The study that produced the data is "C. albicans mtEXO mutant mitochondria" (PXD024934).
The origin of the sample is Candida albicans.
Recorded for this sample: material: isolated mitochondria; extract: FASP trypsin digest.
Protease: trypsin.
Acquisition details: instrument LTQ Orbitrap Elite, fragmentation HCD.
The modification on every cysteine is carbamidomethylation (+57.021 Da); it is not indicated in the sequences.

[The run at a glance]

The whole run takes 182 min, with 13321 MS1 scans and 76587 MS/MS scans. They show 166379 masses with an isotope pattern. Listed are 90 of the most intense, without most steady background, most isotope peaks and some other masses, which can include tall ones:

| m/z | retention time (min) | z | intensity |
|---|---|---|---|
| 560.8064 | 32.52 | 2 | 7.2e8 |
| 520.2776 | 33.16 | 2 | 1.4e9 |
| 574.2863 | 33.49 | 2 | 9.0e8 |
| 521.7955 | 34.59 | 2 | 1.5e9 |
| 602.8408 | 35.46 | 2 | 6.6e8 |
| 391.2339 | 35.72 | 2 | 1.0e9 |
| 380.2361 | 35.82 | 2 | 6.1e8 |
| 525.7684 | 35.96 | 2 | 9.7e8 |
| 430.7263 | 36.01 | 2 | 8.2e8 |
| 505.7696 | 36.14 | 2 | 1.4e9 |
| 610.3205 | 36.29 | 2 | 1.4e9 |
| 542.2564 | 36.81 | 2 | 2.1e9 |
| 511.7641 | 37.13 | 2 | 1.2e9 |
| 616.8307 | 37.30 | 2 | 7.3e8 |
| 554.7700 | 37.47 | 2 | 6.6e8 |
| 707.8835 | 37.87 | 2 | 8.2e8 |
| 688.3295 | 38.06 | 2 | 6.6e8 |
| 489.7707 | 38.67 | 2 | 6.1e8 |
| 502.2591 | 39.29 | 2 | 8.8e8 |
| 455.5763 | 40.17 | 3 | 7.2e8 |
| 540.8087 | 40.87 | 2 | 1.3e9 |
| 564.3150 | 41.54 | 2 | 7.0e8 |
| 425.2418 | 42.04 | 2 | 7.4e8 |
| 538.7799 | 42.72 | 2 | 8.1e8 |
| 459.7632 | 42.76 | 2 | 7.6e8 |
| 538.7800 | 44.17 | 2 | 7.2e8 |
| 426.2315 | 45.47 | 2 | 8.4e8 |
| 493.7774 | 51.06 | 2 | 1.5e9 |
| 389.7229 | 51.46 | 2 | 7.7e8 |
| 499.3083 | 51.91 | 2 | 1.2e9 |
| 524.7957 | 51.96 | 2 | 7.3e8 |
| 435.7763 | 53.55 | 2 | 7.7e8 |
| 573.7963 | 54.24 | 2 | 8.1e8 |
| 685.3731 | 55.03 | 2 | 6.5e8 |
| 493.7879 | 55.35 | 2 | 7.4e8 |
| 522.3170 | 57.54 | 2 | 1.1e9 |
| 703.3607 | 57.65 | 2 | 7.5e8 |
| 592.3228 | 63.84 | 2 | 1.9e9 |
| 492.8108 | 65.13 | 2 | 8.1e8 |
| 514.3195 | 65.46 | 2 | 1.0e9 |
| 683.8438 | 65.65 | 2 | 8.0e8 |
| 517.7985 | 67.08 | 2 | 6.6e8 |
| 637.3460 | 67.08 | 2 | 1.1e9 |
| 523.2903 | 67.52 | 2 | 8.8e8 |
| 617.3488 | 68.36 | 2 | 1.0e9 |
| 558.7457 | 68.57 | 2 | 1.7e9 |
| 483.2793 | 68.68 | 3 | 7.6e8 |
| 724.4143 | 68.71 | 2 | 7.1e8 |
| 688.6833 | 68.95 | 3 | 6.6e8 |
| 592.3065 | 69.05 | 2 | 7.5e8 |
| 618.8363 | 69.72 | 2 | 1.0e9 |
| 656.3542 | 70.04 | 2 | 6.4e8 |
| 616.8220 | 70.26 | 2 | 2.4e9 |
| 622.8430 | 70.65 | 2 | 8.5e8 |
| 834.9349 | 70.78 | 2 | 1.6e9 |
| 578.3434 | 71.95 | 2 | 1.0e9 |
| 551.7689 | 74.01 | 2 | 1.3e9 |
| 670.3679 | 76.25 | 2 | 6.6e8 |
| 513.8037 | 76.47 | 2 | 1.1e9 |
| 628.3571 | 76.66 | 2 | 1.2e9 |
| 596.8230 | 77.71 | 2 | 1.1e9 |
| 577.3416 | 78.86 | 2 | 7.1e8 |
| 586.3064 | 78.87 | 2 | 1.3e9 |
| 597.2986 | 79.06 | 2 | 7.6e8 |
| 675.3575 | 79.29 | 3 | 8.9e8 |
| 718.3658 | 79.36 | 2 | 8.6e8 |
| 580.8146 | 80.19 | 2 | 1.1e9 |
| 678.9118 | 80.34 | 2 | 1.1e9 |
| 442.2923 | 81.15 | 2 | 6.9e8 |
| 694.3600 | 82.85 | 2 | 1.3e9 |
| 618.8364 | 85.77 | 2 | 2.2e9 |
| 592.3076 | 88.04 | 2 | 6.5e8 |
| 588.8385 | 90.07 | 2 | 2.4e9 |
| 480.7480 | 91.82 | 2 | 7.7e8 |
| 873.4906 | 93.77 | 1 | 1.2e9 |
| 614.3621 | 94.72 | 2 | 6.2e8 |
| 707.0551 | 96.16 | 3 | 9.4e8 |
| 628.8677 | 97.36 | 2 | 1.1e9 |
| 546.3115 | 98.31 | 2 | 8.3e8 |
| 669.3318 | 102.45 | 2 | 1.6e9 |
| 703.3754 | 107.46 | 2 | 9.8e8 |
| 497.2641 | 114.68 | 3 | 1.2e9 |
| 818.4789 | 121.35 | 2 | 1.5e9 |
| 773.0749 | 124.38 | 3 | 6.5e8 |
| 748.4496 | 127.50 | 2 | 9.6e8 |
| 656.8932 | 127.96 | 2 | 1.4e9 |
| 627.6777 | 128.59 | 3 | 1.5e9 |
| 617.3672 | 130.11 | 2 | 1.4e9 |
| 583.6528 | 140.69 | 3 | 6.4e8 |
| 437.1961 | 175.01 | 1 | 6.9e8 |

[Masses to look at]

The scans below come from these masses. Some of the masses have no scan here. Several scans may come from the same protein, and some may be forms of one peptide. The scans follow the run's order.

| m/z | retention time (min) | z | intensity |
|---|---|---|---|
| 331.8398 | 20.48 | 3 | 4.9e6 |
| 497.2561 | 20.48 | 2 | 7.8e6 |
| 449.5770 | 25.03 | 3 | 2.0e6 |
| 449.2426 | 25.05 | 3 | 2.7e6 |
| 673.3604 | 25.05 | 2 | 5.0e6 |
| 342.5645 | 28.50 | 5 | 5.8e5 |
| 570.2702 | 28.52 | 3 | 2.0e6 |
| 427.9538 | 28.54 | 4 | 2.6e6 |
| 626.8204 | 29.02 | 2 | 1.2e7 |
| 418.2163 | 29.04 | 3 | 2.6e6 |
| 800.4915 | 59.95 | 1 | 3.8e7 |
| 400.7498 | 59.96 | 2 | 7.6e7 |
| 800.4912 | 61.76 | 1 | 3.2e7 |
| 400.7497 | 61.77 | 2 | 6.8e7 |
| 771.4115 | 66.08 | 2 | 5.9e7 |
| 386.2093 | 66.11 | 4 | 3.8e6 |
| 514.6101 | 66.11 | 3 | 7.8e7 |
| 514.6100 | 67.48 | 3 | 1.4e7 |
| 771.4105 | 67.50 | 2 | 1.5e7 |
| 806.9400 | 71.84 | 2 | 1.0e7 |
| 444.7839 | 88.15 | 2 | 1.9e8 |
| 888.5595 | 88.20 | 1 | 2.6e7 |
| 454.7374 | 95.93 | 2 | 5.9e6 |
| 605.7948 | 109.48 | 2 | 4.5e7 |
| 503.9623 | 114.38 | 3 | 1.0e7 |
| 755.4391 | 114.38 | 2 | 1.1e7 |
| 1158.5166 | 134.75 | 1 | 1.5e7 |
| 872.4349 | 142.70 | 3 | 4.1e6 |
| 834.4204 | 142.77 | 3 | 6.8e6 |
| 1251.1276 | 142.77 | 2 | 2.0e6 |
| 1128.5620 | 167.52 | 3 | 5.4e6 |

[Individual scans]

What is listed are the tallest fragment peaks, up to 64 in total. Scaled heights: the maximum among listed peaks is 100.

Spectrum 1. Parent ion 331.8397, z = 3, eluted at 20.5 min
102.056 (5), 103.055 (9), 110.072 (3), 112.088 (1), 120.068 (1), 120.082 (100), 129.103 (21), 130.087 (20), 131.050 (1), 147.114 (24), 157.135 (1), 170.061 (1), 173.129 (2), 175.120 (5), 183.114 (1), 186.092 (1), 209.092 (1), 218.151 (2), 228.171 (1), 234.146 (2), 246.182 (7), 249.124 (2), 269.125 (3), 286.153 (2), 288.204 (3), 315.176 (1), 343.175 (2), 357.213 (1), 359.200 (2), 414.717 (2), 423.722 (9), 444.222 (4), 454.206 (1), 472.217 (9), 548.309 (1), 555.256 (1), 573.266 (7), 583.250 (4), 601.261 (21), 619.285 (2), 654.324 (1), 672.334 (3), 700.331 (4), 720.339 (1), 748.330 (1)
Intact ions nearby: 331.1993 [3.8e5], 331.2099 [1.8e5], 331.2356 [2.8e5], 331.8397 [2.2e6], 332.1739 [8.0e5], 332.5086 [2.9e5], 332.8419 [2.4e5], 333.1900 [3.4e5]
Labelled peaks:
y1	147.114
y2	246.182
y6^2+	359.200
y7^2+	423.722
b5	619.285
b6	748.330
y1-H2O	129.103
y1-NH3	130.087
y2-H2O	228.171
y3-H2O	357.213
y7-H2O^2+	414.717
a2	249.124
a6	720.339
int ER	286.153
int ERG	343.175
int ERGE	472.217
imm. E	102.056
imm. R-NH3	112.088
imm. F	120.082
Candidates, best first:
#1 FERGEEVK (prob. 99%)
Source protein: Ribosomal protein/NADH dehydrogenase domain-containing protein (CAALFM_C701160CA, A0A1D8PQU3)

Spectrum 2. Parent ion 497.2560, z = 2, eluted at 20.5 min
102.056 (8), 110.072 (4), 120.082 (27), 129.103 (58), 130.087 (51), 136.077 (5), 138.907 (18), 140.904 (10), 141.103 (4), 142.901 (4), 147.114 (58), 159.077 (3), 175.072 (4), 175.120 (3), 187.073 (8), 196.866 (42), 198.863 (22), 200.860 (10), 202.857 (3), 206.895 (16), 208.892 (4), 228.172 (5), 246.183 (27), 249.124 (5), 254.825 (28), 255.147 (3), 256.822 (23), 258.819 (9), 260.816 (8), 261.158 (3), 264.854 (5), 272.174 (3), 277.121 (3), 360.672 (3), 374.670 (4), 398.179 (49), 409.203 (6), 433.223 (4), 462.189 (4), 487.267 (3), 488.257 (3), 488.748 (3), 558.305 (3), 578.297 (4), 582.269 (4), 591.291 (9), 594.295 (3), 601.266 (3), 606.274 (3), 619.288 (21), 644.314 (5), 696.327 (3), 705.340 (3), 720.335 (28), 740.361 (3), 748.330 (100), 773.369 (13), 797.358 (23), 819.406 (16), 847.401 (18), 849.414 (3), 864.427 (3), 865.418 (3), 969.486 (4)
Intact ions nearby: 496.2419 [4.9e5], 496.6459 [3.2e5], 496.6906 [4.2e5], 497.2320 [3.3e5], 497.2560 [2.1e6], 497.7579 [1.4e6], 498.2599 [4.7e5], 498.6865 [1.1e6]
The same neutral mass as scan 1, at another charge and at about the same time. The peaks in common include that scan's b5, b6, y1 and y2.
Labelled peaks:
y1	147.114
y2	246.183
b2	277.121
b3	433.223
b5	619.288
b6	748.330
b6^2+	374.670
b7	847.401
y1-H2O	129.103
y1-NH3	130.087
y2-H2O	228.172
a2	249.124
a5	591.291
a6	720.335
a7	819.406
precursor-H2O^2+	488.257
precursor-NH3^2+	488.748
imm. E	102.056
imm. F	120.082
Candidates, best first:
#1 FERGEEVK (prob. 99%)
Source protein: Ribosomal protein/NADH dehydrogenase domain-containing protein (CAALFM_C701160CA, A0A1D8PQU3)

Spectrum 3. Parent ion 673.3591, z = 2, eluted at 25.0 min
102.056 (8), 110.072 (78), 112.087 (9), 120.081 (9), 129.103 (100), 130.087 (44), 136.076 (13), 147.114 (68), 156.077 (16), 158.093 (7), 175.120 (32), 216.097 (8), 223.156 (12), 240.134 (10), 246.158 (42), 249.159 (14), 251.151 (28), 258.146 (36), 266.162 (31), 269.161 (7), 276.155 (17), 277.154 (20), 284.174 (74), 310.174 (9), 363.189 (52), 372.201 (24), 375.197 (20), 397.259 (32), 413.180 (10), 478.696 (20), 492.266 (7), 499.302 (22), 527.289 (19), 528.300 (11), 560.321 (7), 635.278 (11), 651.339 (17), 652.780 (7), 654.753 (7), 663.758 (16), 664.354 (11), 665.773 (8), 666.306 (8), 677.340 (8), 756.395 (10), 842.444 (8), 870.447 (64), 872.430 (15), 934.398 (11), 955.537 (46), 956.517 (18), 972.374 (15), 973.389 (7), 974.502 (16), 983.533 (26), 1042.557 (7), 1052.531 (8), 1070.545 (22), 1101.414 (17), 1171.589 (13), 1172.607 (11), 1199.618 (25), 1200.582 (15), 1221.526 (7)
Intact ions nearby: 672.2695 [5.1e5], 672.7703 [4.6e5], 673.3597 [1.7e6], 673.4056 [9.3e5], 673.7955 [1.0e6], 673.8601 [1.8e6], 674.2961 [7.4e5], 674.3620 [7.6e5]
Labelled peaks:
y1	147.114
y2	276.155
y3	363.189
y6	677.340
y9	974.502
b2	216.097
b3	372.201
b7	756.395
b8	870.447
b9	983.533
b9^2+	492.266
b10	1070.545
b11	1199.618
y1-H2O	129.103
y1-NH3	130.087
y2-H2O	258.146
y9-H2O	956.517
b10-H2O	1052.531
a8	842.444
a9	955.537
a10	1042.557
precursor-H2O^2+	664.354
imm. E	102.056
imm. R-NH3	112.087
Candidates, best first:
#1 TNRPVTSNISEK (prob. 99%)
Source protein: Mitochondrial fusion and transport protein UGO1 (CAALFM_C504170WA, A0A1D8PNW6)

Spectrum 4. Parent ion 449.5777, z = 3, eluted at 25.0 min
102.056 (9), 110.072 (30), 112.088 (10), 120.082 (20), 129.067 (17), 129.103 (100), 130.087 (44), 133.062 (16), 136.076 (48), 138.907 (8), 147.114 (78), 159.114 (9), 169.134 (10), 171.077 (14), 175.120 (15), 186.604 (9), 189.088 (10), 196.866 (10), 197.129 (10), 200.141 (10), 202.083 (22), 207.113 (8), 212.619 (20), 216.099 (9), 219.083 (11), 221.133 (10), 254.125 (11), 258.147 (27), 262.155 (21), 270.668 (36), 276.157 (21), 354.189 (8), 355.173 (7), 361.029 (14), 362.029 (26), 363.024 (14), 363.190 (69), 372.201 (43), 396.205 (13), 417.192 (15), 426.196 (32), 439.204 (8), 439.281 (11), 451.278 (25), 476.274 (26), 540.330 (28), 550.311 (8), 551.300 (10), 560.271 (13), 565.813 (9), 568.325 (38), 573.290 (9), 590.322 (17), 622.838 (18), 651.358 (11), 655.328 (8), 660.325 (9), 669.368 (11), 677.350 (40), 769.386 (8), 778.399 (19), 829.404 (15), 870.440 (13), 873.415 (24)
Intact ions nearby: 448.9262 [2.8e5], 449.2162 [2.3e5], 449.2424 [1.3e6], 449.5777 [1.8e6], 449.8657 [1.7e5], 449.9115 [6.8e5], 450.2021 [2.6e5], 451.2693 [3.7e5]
Labelled peaks:
y1	147.114
y2	276.157
y3	363.190
y4	476.274
y5	590.322
y6	677.350
y7	778.399
y10^2+	565.813
y11^2+	622.838
b2	216.099
b3	372.201
b3^2+	186.604
b5	568.325
b6	669.368
b8	870.440
y1-H2O	129.103
y1-NH3	130.087
y2-H2O	258.147
y5-NH3	573.290
y6-NH3	660.325
b3-H2O	354.189
b3-NH3	355.173
b5-H2O	550.311
b5-NH3	551.300
b6-H2O	651.358
a5	540.330
int PV-CO	169.134
int TS-H2O	171.077
int TS	189.088
int PV	197.129
int SN	202.083
imm. E	102.056
imm. R-NH3	112.088
Candidates, best first:
#1 TNRPVTSNISEK at M+1 (prob. 99%)
Source protein: Mitochondrial fusion and transport protein UGO1 (CAALFM_C504170WA, A0A1D8PNW6)

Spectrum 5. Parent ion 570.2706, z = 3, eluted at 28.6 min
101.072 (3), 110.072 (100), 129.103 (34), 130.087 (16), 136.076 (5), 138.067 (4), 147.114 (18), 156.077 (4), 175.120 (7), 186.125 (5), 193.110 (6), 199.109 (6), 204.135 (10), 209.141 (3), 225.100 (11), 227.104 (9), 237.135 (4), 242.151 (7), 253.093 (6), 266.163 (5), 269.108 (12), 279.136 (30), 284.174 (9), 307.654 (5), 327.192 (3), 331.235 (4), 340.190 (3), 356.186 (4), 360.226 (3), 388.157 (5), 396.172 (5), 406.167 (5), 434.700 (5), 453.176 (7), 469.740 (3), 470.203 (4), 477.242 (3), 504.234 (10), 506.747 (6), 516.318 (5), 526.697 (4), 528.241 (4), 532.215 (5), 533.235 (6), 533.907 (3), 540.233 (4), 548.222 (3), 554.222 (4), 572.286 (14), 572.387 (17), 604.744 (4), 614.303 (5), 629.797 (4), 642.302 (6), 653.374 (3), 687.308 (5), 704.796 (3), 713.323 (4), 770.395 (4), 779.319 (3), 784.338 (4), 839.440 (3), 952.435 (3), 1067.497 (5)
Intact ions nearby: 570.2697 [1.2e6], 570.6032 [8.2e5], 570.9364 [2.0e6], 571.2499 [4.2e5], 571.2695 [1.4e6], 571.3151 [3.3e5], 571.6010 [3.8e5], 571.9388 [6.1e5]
Labelled peaks:
y1	147.114
y2	284.174
y9	1067.497
b2	269.108
b3	406.167
b5	642.302
b7^2+	434.700
b12^2+	713.323
y1-H2O	129.103
y1-NH3	130.087
y2-H2O	266.163
y8-H2O	952.435
b3-H2O	388.157
a5	614.303
int PEL	340.190
int EADH	453.176
imm. H	110.072
Candidates, best first:
#1 HMHVHPELEEADHK (prob. 90%)
Source protein: DUF676 domain-containing protein (CAALFM_C300890CA, A0A1D8PJ34)

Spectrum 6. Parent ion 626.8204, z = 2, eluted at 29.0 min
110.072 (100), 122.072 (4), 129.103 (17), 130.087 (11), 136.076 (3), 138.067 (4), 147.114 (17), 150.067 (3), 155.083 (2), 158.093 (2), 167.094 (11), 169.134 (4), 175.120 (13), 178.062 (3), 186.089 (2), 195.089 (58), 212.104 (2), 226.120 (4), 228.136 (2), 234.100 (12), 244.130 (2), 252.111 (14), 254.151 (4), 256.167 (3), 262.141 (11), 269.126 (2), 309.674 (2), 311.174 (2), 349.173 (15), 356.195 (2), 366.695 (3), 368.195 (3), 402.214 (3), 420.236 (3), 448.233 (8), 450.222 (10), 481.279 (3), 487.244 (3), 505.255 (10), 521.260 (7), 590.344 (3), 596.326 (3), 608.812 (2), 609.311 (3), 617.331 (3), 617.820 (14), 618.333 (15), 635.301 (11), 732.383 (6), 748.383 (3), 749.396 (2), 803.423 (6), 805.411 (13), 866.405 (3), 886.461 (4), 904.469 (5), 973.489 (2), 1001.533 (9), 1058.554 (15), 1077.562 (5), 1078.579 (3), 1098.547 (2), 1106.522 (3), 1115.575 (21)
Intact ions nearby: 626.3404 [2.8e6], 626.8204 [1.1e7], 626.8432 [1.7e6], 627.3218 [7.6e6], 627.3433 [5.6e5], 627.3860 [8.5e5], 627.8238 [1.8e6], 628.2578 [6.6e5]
Labelled peaks:
y1	147.114
y2	262.141
y3	349.173
y4	450.222
y5	521.260
y6	635.301
y7	748.383
y8	805.411
y10	1001.533
y11	1058.554
y12	1115.575
b2	195.089
b3	252.111
b5	448.233
b6	505.255
b7^2+	309.674
b8	732.383
b8^2+	366.695
b9	803.423
b9^2+	402.214
b10	904.469
b12	1106.522
y1-H2O	129.103
y1-NH3	130.087
y2-H2O	244.130
y12-NH3	1098.547
b3-H2O	234.100
b6-H2O	487.244
b10-H2O	886.461
b11-H2O	973.489
a2	167.094
a5	420.236
precursor-H2O^2+	617.820
int GP	155.083
int NA-CO	158.093
int NA	186.089
int GGP	212.104
int IN	228.136
int GPV	254.151
int GGPV	311.174
int GINA	356.195
int PVGIN	481.279
imm. H	110.072
Candidates, best first:
#1 HGGPVGINATSDK (prob. 99%)
Source protein: Mitochondrial fusion and transport protein UGO1 (CAALFM_C504170WA, A0A1D8PNW6)

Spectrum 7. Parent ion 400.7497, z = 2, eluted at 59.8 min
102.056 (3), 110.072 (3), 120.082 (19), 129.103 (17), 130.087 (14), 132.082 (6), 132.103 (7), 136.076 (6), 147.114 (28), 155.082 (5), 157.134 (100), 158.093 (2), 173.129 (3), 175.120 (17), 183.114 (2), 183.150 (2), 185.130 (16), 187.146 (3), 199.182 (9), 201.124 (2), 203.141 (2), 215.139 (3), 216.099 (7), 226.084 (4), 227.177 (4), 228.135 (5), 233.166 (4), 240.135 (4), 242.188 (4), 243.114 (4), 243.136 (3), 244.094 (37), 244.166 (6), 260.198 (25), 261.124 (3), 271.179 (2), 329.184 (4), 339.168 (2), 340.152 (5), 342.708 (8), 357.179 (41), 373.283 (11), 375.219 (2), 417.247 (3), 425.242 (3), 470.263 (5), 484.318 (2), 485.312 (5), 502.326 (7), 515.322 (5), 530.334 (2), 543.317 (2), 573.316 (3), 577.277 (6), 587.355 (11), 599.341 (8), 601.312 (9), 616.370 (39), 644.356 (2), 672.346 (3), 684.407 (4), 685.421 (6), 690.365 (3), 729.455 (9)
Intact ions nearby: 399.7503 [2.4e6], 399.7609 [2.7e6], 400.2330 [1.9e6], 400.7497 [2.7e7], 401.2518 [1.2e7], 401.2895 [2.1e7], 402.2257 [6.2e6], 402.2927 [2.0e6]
Labelled peaks:
y1	147.114
y2	260.198
y3	373.283
y4	502.326
y5	616.370
y6	729.455
b2	185.130
y1-H2O	129.103
y1-NH3	130.087
y2-H2O	242.188
y4-H2O	484.318
y5-NH3	599.341
a2	157.134
a3	271.179
int LL-CO	199.182
int EL-CO	215.139
int NE-CO	216.099
int NE-H2O	226.084
int LL	227.177
int LN	228.135
int EL	243.136
int NE	244.094
int LNE-H2O	339.168
int LNE	357.179
int LNEL	470.263
imm. E	102.056
Candidates, best first:
#1 ALNELLK (prob. 99%)
Source protein: Ribosomal protein/NADH dehydrogenase domain-containing protein (CAALFM_C701160CA, A0A1D8PQU3)

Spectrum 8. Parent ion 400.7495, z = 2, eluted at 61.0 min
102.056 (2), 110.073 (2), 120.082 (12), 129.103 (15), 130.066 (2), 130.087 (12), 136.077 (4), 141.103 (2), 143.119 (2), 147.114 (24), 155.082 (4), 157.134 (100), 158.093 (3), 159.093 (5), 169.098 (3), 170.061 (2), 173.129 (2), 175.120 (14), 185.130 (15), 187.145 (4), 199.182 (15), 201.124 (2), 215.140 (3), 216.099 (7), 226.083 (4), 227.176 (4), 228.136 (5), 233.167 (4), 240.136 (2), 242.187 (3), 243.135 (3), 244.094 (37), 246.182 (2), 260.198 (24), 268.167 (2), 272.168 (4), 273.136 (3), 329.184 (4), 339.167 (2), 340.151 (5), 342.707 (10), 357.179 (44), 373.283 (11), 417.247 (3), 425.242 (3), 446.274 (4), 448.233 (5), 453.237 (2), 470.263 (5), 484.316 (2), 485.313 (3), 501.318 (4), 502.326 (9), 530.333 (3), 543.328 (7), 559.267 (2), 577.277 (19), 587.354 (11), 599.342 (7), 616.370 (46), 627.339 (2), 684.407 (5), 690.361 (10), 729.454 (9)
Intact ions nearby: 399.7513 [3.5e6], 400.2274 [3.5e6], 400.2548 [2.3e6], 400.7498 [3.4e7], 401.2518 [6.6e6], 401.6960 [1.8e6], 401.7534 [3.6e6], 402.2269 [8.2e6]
The same precursor as scan 7. The peaks in common include that scan's b2, y1, y2, y3, y4, y5 and y6.
Labelled peaks:
y1	147.114
y2	260.198
y3	373.283
y4	502.326
y5	616.370
y6	729.454
b2	185.130
y1-H2O	129.103
y1-NH3	130.087
y2-H2O	242.187
y4-H2O	484.316
y5-NH3	599.342
a2	157.134
int LL-CO	199.182
int EL-CO	215.140
int NE-CO	216.099
int NE-H2O	226.083
int LL	227.176
int LN	228.136
int EL	243.135
int NE	244.094
int LNE-H2O	339.167
int LNE	357.179
int LNEL	470.263
imm. E	102.056
Candidates, best first:
#1 ALNELLK (prob. 99%)
Source protein: Ribosomal protein/NADH dehydrogenase domain-containing protein (CAALFM_C701160CA, A0A1D8PQU3)

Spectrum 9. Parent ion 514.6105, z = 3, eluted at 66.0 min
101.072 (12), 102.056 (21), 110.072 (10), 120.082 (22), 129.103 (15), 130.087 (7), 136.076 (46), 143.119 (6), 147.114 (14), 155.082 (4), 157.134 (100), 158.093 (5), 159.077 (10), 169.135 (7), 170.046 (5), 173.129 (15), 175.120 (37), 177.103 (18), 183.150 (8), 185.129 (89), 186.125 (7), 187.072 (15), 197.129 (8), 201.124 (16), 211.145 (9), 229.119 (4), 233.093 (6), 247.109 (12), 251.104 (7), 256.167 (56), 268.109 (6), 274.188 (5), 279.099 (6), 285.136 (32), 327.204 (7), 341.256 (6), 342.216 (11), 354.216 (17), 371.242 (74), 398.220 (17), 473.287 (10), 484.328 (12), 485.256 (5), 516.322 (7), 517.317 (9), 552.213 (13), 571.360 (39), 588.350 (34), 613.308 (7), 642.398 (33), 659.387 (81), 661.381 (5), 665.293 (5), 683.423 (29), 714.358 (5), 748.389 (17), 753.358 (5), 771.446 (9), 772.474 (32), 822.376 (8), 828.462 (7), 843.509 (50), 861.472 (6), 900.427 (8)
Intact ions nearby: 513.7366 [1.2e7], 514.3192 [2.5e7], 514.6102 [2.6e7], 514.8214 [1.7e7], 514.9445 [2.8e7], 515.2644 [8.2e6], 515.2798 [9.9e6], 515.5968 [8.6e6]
Labelled peaks:
y1	175.120
y2	274.188
y3	371.242
y3^2+	186.125
y4	484.328
y5	571.360
y6	642.398
y7	771.446
y8	828.462
b2	285.136
b3	398.220
b4	485.256
b5	613.308
b6	714.358
b8	900.427
y1-NH3	158.093
y3-NH3	354.216
imm. Q	101.072
imm. E	102.056
imm. H	110.072
imm. F	120.082
Candidates, best first:
#1 FHLSQTGEASIPVR (prob. 99%)
Source protein: Ribosomal protein/NADH dehydrogenase domain-containing protein (CAALFM_C701160CA, A0A1D8PQU3)
Another precursor seems to contribute: ALAIAAQTLR, charge 2, m/z 514.32; its peaks: b2 185.129, b3 256.167, y5 588.350, y6 659.387, y7 772.474, y8 843.509

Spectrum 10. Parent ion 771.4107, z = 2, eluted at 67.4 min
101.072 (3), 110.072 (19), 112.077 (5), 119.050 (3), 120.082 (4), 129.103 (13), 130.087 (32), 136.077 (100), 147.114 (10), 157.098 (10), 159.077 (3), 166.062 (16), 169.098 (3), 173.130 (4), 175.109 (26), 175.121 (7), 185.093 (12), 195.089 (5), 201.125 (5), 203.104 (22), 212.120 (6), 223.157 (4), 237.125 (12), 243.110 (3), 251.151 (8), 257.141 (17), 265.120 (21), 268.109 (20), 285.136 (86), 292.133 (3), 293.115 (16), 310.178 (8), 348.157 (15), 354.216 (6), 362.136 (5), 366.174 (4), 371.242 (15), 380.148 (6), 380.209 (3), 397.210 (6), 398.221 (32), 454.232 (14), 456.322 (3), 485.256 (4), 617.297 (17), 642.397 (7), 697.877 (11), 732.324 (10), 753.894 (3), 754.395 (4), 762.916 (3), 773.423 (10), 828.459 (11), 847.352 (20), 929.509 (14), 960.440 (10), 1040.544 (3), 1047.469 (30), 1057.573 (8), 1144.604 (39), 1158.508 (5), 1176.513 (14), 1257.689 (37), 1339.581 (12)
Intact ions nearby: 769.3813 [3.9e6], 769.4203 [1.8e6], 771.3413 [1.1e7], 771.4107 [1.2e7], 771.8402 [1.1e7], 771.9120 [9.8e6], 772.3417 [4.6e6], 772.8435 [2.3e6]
The same neutral mass as scan 9, in a different charge state. The peaks in common include that scan's b2, b3, b4, y1, y3, y6 and y8.
Labelled peaks:
y1	175.121
y3	371.242
y6	642.397
y8	828.459
y9	929.509
y10	1057.573
y11	1144.604
y12	1257.689
y13^2+	697.877
b2	285.136
b3	398.221
b4	485.256
y3-NH3	354.216
y10-NH3	1040.544
b3-H2O	380.209
a2	257.141
imm. Q	101.072
imm. H	110.072
imm. F	120.082
Candidates, best first:
#1 FHLSQTGEASIPVR (prob. 99%)
Source protein: Ribosomal protein/NADH dehydrogenase domain-containing protein (CAALFM_C701160CA, A0A1D8PQU3)
Another precursor seems to contribute: TTYESIDDYGSYK, charge 2, m/z 771.34; its peaks: y1 147.114, b2 203.104, y2 310.178, y3 397.210, y4 454.232, y5 617.297, y6 732.324, y7 847.352, y8 960.440, y9 1047.469, y10 1176.513, y11 1339.581

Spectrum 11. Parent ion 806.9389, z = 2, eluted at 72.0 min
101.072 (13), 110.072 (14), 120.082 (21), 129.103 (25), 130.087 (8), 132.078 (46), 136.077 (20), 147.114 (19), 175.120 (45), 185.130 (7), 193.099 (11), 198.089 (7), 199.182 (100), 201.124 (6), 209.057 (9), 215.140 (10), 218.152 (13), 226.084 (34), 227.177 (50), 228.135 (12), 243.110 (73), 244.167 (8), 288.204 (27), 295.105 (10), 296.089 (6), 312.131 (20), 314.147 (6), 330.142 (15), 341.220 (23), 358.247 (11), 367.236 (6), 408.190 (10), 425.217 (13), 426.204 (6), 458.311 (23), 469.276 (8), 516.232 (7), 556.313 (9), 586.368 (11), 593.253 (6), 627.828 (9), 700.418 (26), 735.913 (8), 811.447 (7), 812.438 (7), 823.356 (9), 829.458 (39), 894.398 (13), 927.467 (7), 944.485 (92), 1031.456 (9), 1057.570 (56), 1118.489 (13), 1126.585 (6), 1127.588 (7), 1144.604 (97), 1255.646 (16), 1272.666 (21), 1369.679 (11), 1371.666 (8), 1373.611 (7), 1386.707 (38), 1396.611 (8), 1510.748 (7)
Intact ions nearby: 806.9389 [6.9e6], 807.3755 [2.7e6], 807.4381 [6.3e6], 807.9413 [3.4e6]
Labelled peaks:
y1	175.120
y2	288.204
y4	458.311
y5	586.368
y6	700.418
y7	829.458
y8	944.485
y9	1057.570
y10	1144.604
y11	1272.666
y12	1386.707
b2	227.177
b3	341.220
b4	469.276
b5	556.313
y7-H2O	811.447
y7-NH3	812.438
y8-NH3	927.467
y10-H2O	1126.585
y11-NH3	1255.646
y11-H2O^2+	627.828
y12-NH3	1369.679
a2	199.182
int SI	201.124
int IN	228.135
int NQ	243.110
int NQS-H2O	312.131
int NQS	330.142
imm. Q	101.072
y10-H2O isotope	1127.588
Candidates, best first:
#1 LINQSIDENQGIIR (prob. 99%)
Source protein: Mitochondrial fusion and transport protein UGO1 (CAALFM_C504170WA, A0A1D8PNW6)

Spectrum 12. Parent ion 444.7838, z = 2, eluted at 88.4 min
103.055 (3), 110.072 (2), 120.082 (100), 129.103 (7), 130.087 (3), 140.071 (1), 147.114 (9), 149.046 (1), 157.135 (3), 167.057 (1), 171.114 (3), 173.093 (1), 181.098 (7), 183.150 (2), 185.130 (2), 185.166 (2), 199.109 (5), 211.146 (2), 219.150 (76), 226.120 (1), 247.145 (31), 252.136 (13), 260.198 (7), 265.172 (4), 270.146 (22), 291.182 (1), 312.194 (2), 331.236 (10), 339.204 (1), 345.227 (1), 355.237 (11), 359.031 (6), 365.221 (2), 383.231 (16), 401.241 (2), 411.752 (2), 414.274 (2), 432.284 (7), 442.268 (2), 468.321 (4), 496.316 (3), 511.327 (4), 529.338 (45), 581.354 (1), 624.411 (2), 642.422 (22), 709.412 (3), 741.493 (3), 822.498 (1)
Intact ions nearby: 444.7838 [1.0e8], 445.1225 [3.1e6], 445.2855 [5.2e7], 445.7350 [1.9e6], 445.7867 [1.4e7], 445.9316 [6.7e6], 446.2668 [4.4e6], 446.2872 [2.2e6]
Labelled peaks:
y1	147.114
y2	260.198
y3	331.236
y4	432.284
y5	529.338
y5^2+	265.172
y6	642.422
y7	741.493
b2	247.145
y1-H2O	129.103
y1-NH3	130.087
y4-H2O	414.274
y5-H2O	511.327
y6-H2O	624.411
a2	219.150
int AL-CO	157.135
int PT-CO	171.114
int TA	173.093
int PT-H2O	181.098
int IP-CO	183.150
int AL	185.130
int PT	199.109
int IP	211.146
int PTA-H2O	252.136
int PTA	270.146
int IPT	312.194
int IPTA	383.231
imm. F	120.082
Candidates, best first:
#1 FVIPTALK (prob. 99%)
Source protein: Ribosomal protein/NADH dehydrogenase domain-containing protein (CAALFM_C701160CA, A0A1D8PQU3)

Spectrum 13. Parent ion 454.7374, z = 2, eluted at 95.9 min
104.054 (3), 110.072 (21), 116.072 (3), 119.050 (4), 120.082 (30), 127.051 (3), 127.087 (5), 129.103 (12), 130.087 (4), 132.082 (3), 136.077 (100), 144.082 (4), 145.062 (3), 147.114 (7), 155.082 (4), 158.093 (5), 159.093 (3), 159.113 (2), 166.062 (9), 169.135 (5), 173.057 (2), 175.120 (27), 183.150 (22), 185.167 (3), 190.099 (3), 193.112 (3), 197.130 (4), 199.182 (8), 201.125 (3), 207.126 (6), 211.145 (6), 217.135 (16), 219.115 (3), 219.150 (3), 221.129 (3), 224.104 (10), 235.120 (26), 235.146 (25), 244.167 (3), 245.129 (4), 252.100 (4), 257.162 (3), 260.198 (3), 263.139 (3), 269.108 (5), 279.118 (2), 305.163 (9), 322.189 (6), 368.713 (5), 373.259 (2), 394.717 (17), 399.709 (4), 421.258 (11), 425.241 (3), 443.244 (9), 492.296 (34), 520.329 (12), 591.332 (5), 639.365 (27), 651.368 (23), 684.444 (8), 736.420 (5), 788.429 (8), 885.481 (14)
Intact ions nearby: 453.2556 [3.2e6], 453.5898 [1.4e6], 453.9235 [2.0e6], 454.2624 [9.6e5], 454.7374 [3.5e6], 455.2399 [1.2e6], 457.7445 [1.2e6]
Labelled peaks:
y1	175.120
y2	322.189
y3	421.258
y4	492.296
y5	639.365
y6	736.420
y6^2+	368.713
b2	173.057
y1-NH3	158.093
y2-NH3	305.163
b3-H2O	252.100
a2	145.062
imm. F	120.082
Candidates, best first:
#1 DGPFAVFR (prob. 99%)
Source protein: Mitochondrial fusion and transport protein UGO1 (CAALFM_C504170WA, A0A1D8PNW6)
Another precursor seems to contribute: VYPLPHMFVVR, charge 3, m/z 453.26; its peaks: b2 263.139, y3 373.259, y4 520.329, y5 651.368, y6 788.429, y7 885.481

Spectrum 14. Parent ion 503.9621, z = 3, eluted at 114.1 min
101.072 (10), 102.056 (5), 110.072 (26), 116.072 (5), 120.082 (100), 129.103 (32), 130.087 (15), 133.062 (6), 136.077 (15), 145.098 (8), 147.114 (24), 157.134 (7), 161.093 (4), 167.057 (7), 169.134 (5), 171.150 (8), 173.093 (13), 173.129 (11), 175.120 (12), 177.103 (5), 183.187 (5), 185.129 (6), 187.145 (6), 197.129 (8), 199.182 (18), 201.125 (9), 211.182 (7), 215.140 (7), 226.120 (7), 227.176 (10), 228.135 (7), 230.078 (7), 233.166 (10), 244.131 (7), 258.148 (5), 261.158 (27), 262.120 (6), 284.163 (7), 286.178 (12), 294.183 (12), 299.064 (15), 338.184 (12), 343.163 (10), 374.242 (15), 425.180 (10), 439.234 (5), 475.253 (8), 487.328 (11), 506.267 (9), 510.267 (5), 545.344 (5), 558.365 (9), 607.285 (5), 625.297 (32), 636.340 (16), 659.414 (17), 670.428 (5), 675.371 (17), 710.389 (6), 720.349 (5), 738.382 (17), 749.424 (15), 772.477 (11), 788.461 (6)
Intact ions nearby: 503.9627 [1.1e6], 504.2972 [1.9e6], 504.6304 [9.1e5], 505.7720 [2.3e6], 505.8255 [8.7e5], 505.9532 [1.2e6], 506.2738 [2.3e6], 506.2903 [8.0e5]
Labelled peaks:
y1	147.114
y2	261.158
y3	374.242
y4	487.328
y5	558.365
y6	659.414
b2	201.125
b3	338.184
b4	439.234
b5	510.267
b6	625.297
b7	738.382
y1-H2O	129.103
y1-NH3	130.087
y2-NH3	244.131
b6-H2O	607.285
a2	173.129
a7	710.389
int LTA	286.178
int HTAD	425.180
imm. H	110.072
Candidates, best first:
#1 SLHTADILTAIINK (prob. 99%)
Source protein: Mitochondrial fusion and transport protein UGO1 (CAALFM_C504170WA, A0A1D8PNW6)

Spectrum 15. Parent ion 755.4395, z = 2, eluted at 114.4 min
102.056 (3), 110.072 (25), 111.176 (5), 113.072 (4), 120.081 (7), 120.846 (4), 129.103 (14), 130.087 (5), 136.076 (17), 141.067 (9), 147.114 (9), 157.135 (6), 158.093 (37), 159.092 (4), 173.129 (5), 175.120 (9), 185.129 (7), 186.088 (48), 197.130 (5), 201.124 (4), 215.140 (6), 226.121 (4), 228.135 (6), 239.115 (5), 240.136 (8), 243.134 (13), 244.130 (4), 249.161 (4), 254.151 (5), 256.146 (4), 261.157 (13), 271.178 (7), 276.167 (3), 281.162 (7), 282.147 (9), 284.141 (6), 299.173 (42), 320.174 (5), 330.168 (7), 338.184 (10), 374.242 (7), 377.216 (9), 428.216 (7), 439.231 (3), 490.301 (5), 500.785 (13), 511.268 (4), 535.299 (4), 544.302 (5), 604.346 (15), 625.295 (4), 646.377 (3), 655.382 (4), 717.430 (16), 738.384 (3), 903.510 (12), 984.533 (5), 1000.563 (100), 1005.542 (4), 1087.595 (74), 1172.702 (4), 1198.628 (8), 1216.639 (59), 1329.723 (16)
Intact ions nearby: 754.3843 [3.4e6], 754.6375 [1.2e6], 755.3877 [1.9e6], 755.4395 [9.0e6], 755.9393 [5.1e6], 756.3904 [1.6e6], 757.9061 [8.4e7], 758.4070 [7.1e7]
The same neutral mass as scan 14, at another charge and at about the same time. Recurring here: scan 14's b2, b3, b4, b6, b7, y1, y2 and y3.
Labelled peaks:
y1	147.114
y2	261.157
y3	374.242
y11	1172.702
y12^2+	655.382
b2	201.124
b3	338.184
b4	439.231
b6	625.295
b7	738.384
y1-H2O	129.103
y1-NH3	130.087
y2-NH3	244.130
y12-H2O^2+	646.377
b3-H2O	320.174
b10-H2O	1005.542
a2	173.129
imm. H	110.072
Candidates, best first:
#1 SLHTADILTAIINK (prob. 90%)
Source protein: Mitochondrial fusion and transport protein UGO1 (CAALFM_C504170WA, A0A1D8PNW6)

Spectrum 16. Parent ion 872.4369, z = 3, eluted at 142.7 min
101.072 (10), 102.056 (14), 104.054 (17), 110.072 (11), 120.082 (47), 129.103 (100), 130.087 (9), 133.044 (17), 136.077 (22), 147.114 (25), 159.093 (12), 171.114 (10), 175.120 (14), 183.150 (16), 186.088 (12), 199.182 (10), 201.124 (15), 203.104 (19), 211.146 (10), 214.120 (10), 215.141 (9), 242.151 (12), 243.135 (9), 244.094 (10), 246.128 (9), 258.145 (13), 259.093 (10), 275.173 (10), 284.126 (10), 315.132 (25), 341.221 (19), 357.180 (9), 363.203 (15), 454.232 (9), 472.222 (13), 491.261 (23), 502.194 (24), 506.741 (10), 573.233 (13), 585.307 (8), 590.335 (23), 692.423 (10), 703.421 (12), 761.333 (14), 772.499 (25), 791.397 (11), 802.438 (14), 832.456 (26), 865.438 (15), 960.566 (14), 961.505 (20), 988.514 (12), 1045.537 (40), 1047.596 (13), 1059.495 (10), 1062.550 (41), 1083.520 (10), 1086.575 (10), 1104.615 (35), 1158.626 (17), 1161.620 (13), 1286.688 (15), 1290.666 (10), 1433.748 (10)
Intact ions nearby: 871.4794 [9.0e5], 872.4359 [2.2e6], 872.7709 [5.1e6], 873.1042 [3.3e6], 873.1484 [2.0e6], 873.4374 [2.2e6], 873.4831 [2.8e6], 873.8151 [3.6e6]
Labelled peaks:
y1	175.120
y3	363.203
y4	491.261
y5	590.335
y6	703.421
y7	832.456
y8	961.505
y9	1062.550
y10	1161.620
y11	1290.666
b4^2+	214.120
b9^2+	506.741
b10	1083.520
y9-NH3	1045.537
int IVQ	341.221
int LNE	357.180
int PLNE	454.232
imm. Q	101.072
imm. E	102.056
Candidates, best first:
#1 NSKPLNENDALEEVTEEIVQSTR (prob. 99%)
Source protein: Mitochondrial fusion and transport protein UGO1 (CAALFM_C504170WA, A0A1D8PNW6)

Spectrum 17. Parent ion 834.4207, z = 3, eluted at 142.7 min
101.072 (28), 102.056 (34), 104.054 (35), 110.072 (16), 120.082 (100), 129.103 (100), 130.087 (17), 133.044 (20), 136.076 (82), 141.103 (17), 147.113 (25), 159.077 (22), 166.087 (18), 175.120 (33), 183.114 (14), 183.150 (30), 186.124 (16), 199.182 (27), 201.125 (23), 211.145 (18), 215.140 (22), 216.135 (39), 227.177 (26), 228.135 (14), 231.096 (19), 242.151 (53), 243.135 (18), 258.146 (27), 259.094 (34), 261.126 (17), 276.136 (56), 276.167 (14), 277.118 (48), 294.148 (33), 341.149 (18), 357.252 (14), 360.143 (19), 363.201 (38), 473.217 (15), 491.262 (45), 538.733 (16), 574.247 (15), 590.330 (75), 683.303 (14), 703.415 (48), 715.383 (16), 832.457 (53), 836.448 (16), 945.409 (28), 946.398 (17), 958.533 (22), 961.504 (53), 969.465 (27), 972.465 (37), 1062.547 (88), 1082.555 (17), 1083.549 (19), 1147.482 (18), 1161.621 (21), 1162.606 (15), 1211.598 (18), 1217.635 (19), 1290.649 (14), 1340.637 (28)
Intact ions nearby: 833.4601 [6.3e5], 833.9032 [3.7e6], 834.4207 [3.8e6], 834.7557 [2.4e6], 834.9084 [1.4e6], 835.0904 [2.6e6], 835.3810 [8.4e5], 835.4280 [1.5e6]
Relative to scan 16, this peptide measures about 114.05 Da lighter. The peaks in common include scan 16's y4, y5, y6, y7, y8, y9, y10 and y11. Moved by the same mass: scan 16's b10 to 969.465 (b9 here).
Labelled peaks:
y1	175.120
y2	276.167
y3	363.201
y4	491.262
y5	590.330
y6	703.415
y7	832.457
y8	961.504
y9	1062.547
y10	1161.621
y11	1290.649
b2	216.135
b9	969.465
b10	1082.555
b11	1211.598
b12	1340.637
y17-H2O^2+	972.465
int TEE	360.143
int PLNEND	683.303
imm. Q	101.072
imm. E	102.056
b10 isotope	1083.549
Candidates, best first:
#1 SKPLNENDALEEVTEEIVQSTR (prob. 99%)
Source protein: Mitochondrial fusion and transport protein UGO1 (CAALFM_C504170WA, A0A1D8PNW6)

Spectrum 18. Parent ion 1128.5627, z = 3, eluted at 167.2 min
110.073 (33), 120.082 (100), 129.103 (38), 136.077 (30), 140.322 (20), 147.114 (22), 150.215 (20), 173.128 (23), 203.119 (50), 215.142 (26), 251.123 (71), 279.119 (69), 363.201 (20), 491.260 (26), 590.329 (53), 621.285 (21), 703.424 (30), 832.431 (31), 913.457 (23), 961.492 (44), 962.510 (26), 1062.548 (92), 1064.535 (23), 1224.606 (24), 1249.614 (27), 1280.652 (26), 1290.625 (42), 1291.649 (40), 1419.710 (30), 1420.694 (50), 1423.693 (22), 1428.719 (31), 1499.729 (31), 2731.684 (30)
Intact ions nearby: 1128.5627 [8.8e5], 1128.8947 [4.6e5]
Labelled peaks:
y3	363.201
y4	491.260
y5	590.329
y8	961.492
y9	1062.548
y12	1419.710
b2	279.119
a2	251.123
int IT	215.142
imm. F	120.082
Candidates, best first:
#1 FMITQFNSKPLNENDALEEVTEEIVQSTR at M+1 (prob. 85%)
Source protein: Mitochondrial fusion and transport protein UGO1 (CAALFM_C504170WA, A0A1D8PNW6)

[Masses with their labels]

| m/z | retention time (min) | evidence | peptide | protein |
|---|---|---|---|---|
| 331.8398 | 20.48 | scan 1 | FERGEEVK | Ribosomal protein/NADH dehydrogenase domain-containing protein (A0A1D8PQU3) |
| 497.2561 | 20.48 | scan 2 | FERGEEVK | Ribosomal protein/NADH dehydrogenase domain-containing protein (A0A1D8PQU3) |
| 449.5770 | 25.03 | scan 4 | TNRPVTSNISEK at M+1 | Mitochondrial fusion and transport protein UGO1 (A0A1D8PNW6) |
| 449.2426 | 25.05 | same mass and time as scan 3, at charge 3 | TNRPVTSNISEK | Mitochondrial fusion and transport protein UGO1 (A0A1D8PNW6) |
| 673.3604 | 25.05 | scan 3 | TNRPVTSNISEK | Mitochondrial fusion and transport protein UGO1 (A0A1D8PNW6) |
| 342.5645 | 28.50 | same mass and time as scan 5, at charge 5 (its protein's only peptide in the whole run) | HMHVHPELEEADHK | DUF676 domain-containing protein (A0A1D8PJ34) (rests on one peptide) |
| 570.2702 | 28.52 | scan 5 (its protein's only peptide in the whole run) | HMHVHPELEEADHK | DUF676 domain-containing protein (A0A1D8PJ34) (rests on one peptide) |
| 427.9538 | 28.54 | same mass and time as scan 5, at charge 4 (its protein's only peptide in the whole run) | HMHVHPELEEADHK | DUF676 domain-containing protein (A0A1D8PJ34) (rests on one peptide) |
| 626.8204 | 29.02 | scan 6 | HGGPVGINATSDK | Mitochondrial fusion and transport protein UGO1 (A0A1D8PNW6) |
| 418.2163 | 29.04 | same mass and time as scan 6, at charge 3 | HGGPVGINATSDK | Mitochondrial fusion and transport protein UGO1 (A0A1D8PNW6) |
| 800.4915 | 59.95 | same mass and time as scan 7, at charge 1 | ALNELLK | Ribosomal protein/NADH dehydrogenase domain-containing protein (A0A1D8PQU3) |
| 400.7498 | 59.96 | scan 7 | ALNELLK | Ribosomal protein/NADH dehydrogenase domain-containing protein (A0A1D8PQU3) |
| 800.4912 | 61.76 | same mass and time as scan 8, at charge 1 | ALNELLK | Ribosomal protein/NADH dehydrogenase domain-containing protein (A0A1D8PQU3) |
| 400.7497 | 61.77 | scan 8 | ALNELLK | Ribosomal protein/NADH dehydrogenase domain-containing protein (A0A1D8PQU3) |
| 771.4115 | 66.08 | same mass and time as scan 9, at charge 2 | FHLSQTGEASIPVR | Ribosomal protein/NADH dehydrogenase domain-containing protein (A0A1D8PQU3) |
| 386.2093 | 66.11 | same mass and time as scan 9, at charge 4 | FHLSQTGEASIPVR | Ribosomal protein/NADH dehydrogenase domain-containing protein (A0A1D8PQU3) |
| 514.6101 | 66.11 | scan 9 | FHLSQTGEASIPVR | Ribosomal protein/NADH dehydrogenase domain-containing protein (A0A1D8PQU3) |
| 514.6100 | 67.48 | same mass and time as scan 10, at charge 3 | FHLSQTGEASIPVR | Ribosomal protein/NADH dehydrogenase domain-containing protein (A0A1D8PQU3) |
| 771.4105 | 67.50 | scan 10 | FHLSQTGEASIPVR | Ribosomal protein/NADH dehydrogenase domain-containing protein (A0A1D8PQU3) |
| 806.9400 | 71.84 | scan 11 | LINQSIDENQGIIR | Mitochondrial fusion and transport protein UGO1 (A0A1D8PNW6) |
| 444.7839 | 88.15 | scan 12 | FVIPTALK | Ribosomal protein/NADH dehydrogenase domain-containing protein (A0A1D8PQU3) |
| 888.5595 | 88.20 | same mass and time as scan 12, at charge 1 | FVIPTALK | Ribosomal protein/NADH dehydrogenase domain-containing protein (A0A1D8PQU3) |
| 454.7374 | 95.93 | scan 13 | DGPFAVFR | Mitochondrial fusion and transport protein UGO1 (A0A1D8PNW6) |
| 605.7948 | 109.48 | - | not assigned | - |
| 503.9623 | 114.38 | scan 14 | SLHTADILTAIINK | Mitochondrial fusion and transport protein UGO1 (A0A1D8PNW6) |
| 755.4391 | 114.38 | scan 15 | SLHTADILTAIINK | Mitochondrial fusion and transport protein UGO1 (A0A1D8PNW6) |
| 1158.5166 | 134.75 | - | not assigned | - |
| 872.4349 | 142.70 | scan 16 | NSKPLNENDALEEVTEEIVQSTR | Mitochondrial fusion and transport protein UGO1 (A0A1D8PNW6) |
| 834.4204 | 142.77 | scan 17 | SKPLNENDALEEVTEEIVQSTR | Mitochondrial fusion and transport protein UGO1 (A0A1D8PNW6) |
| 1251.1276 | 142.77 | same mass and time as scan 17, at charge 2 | SKPLNENDALEEVTEEIVQSTR | Mitochondrial fusion and transport protein UGO1 (A0A1D8PNW6) |
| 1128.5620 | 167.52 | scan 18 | FMITQFNSKPLNENDALEEVTEEIVQSTR at M+1 | Mitochondrial fusion and transport protein UGO1 (A0A1D8PNW6) |

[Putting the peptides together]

- Scans 1, 2, 7, 8, 9, 10 and 12: 4 peptides of Ribosomal protein/NADH dehydrogenase domain-containing protein (CAALFM_C701160CA, A0A1D8PQU3). These scans cover residues 4-11, 15-28, 64-71 and 85-91 of its 92 residues.
- Scans 3, 4, 6, 11, 13, 14, 15, 16, 17 and 18: 8 peptides of Mitochondrial fusion and transport protein UGO1 (CAALFM_C504170WA, A0A1D8PNW6). These scans cover residues 39-64, 69-81, 249-270 and 341-369 of its 535 residues.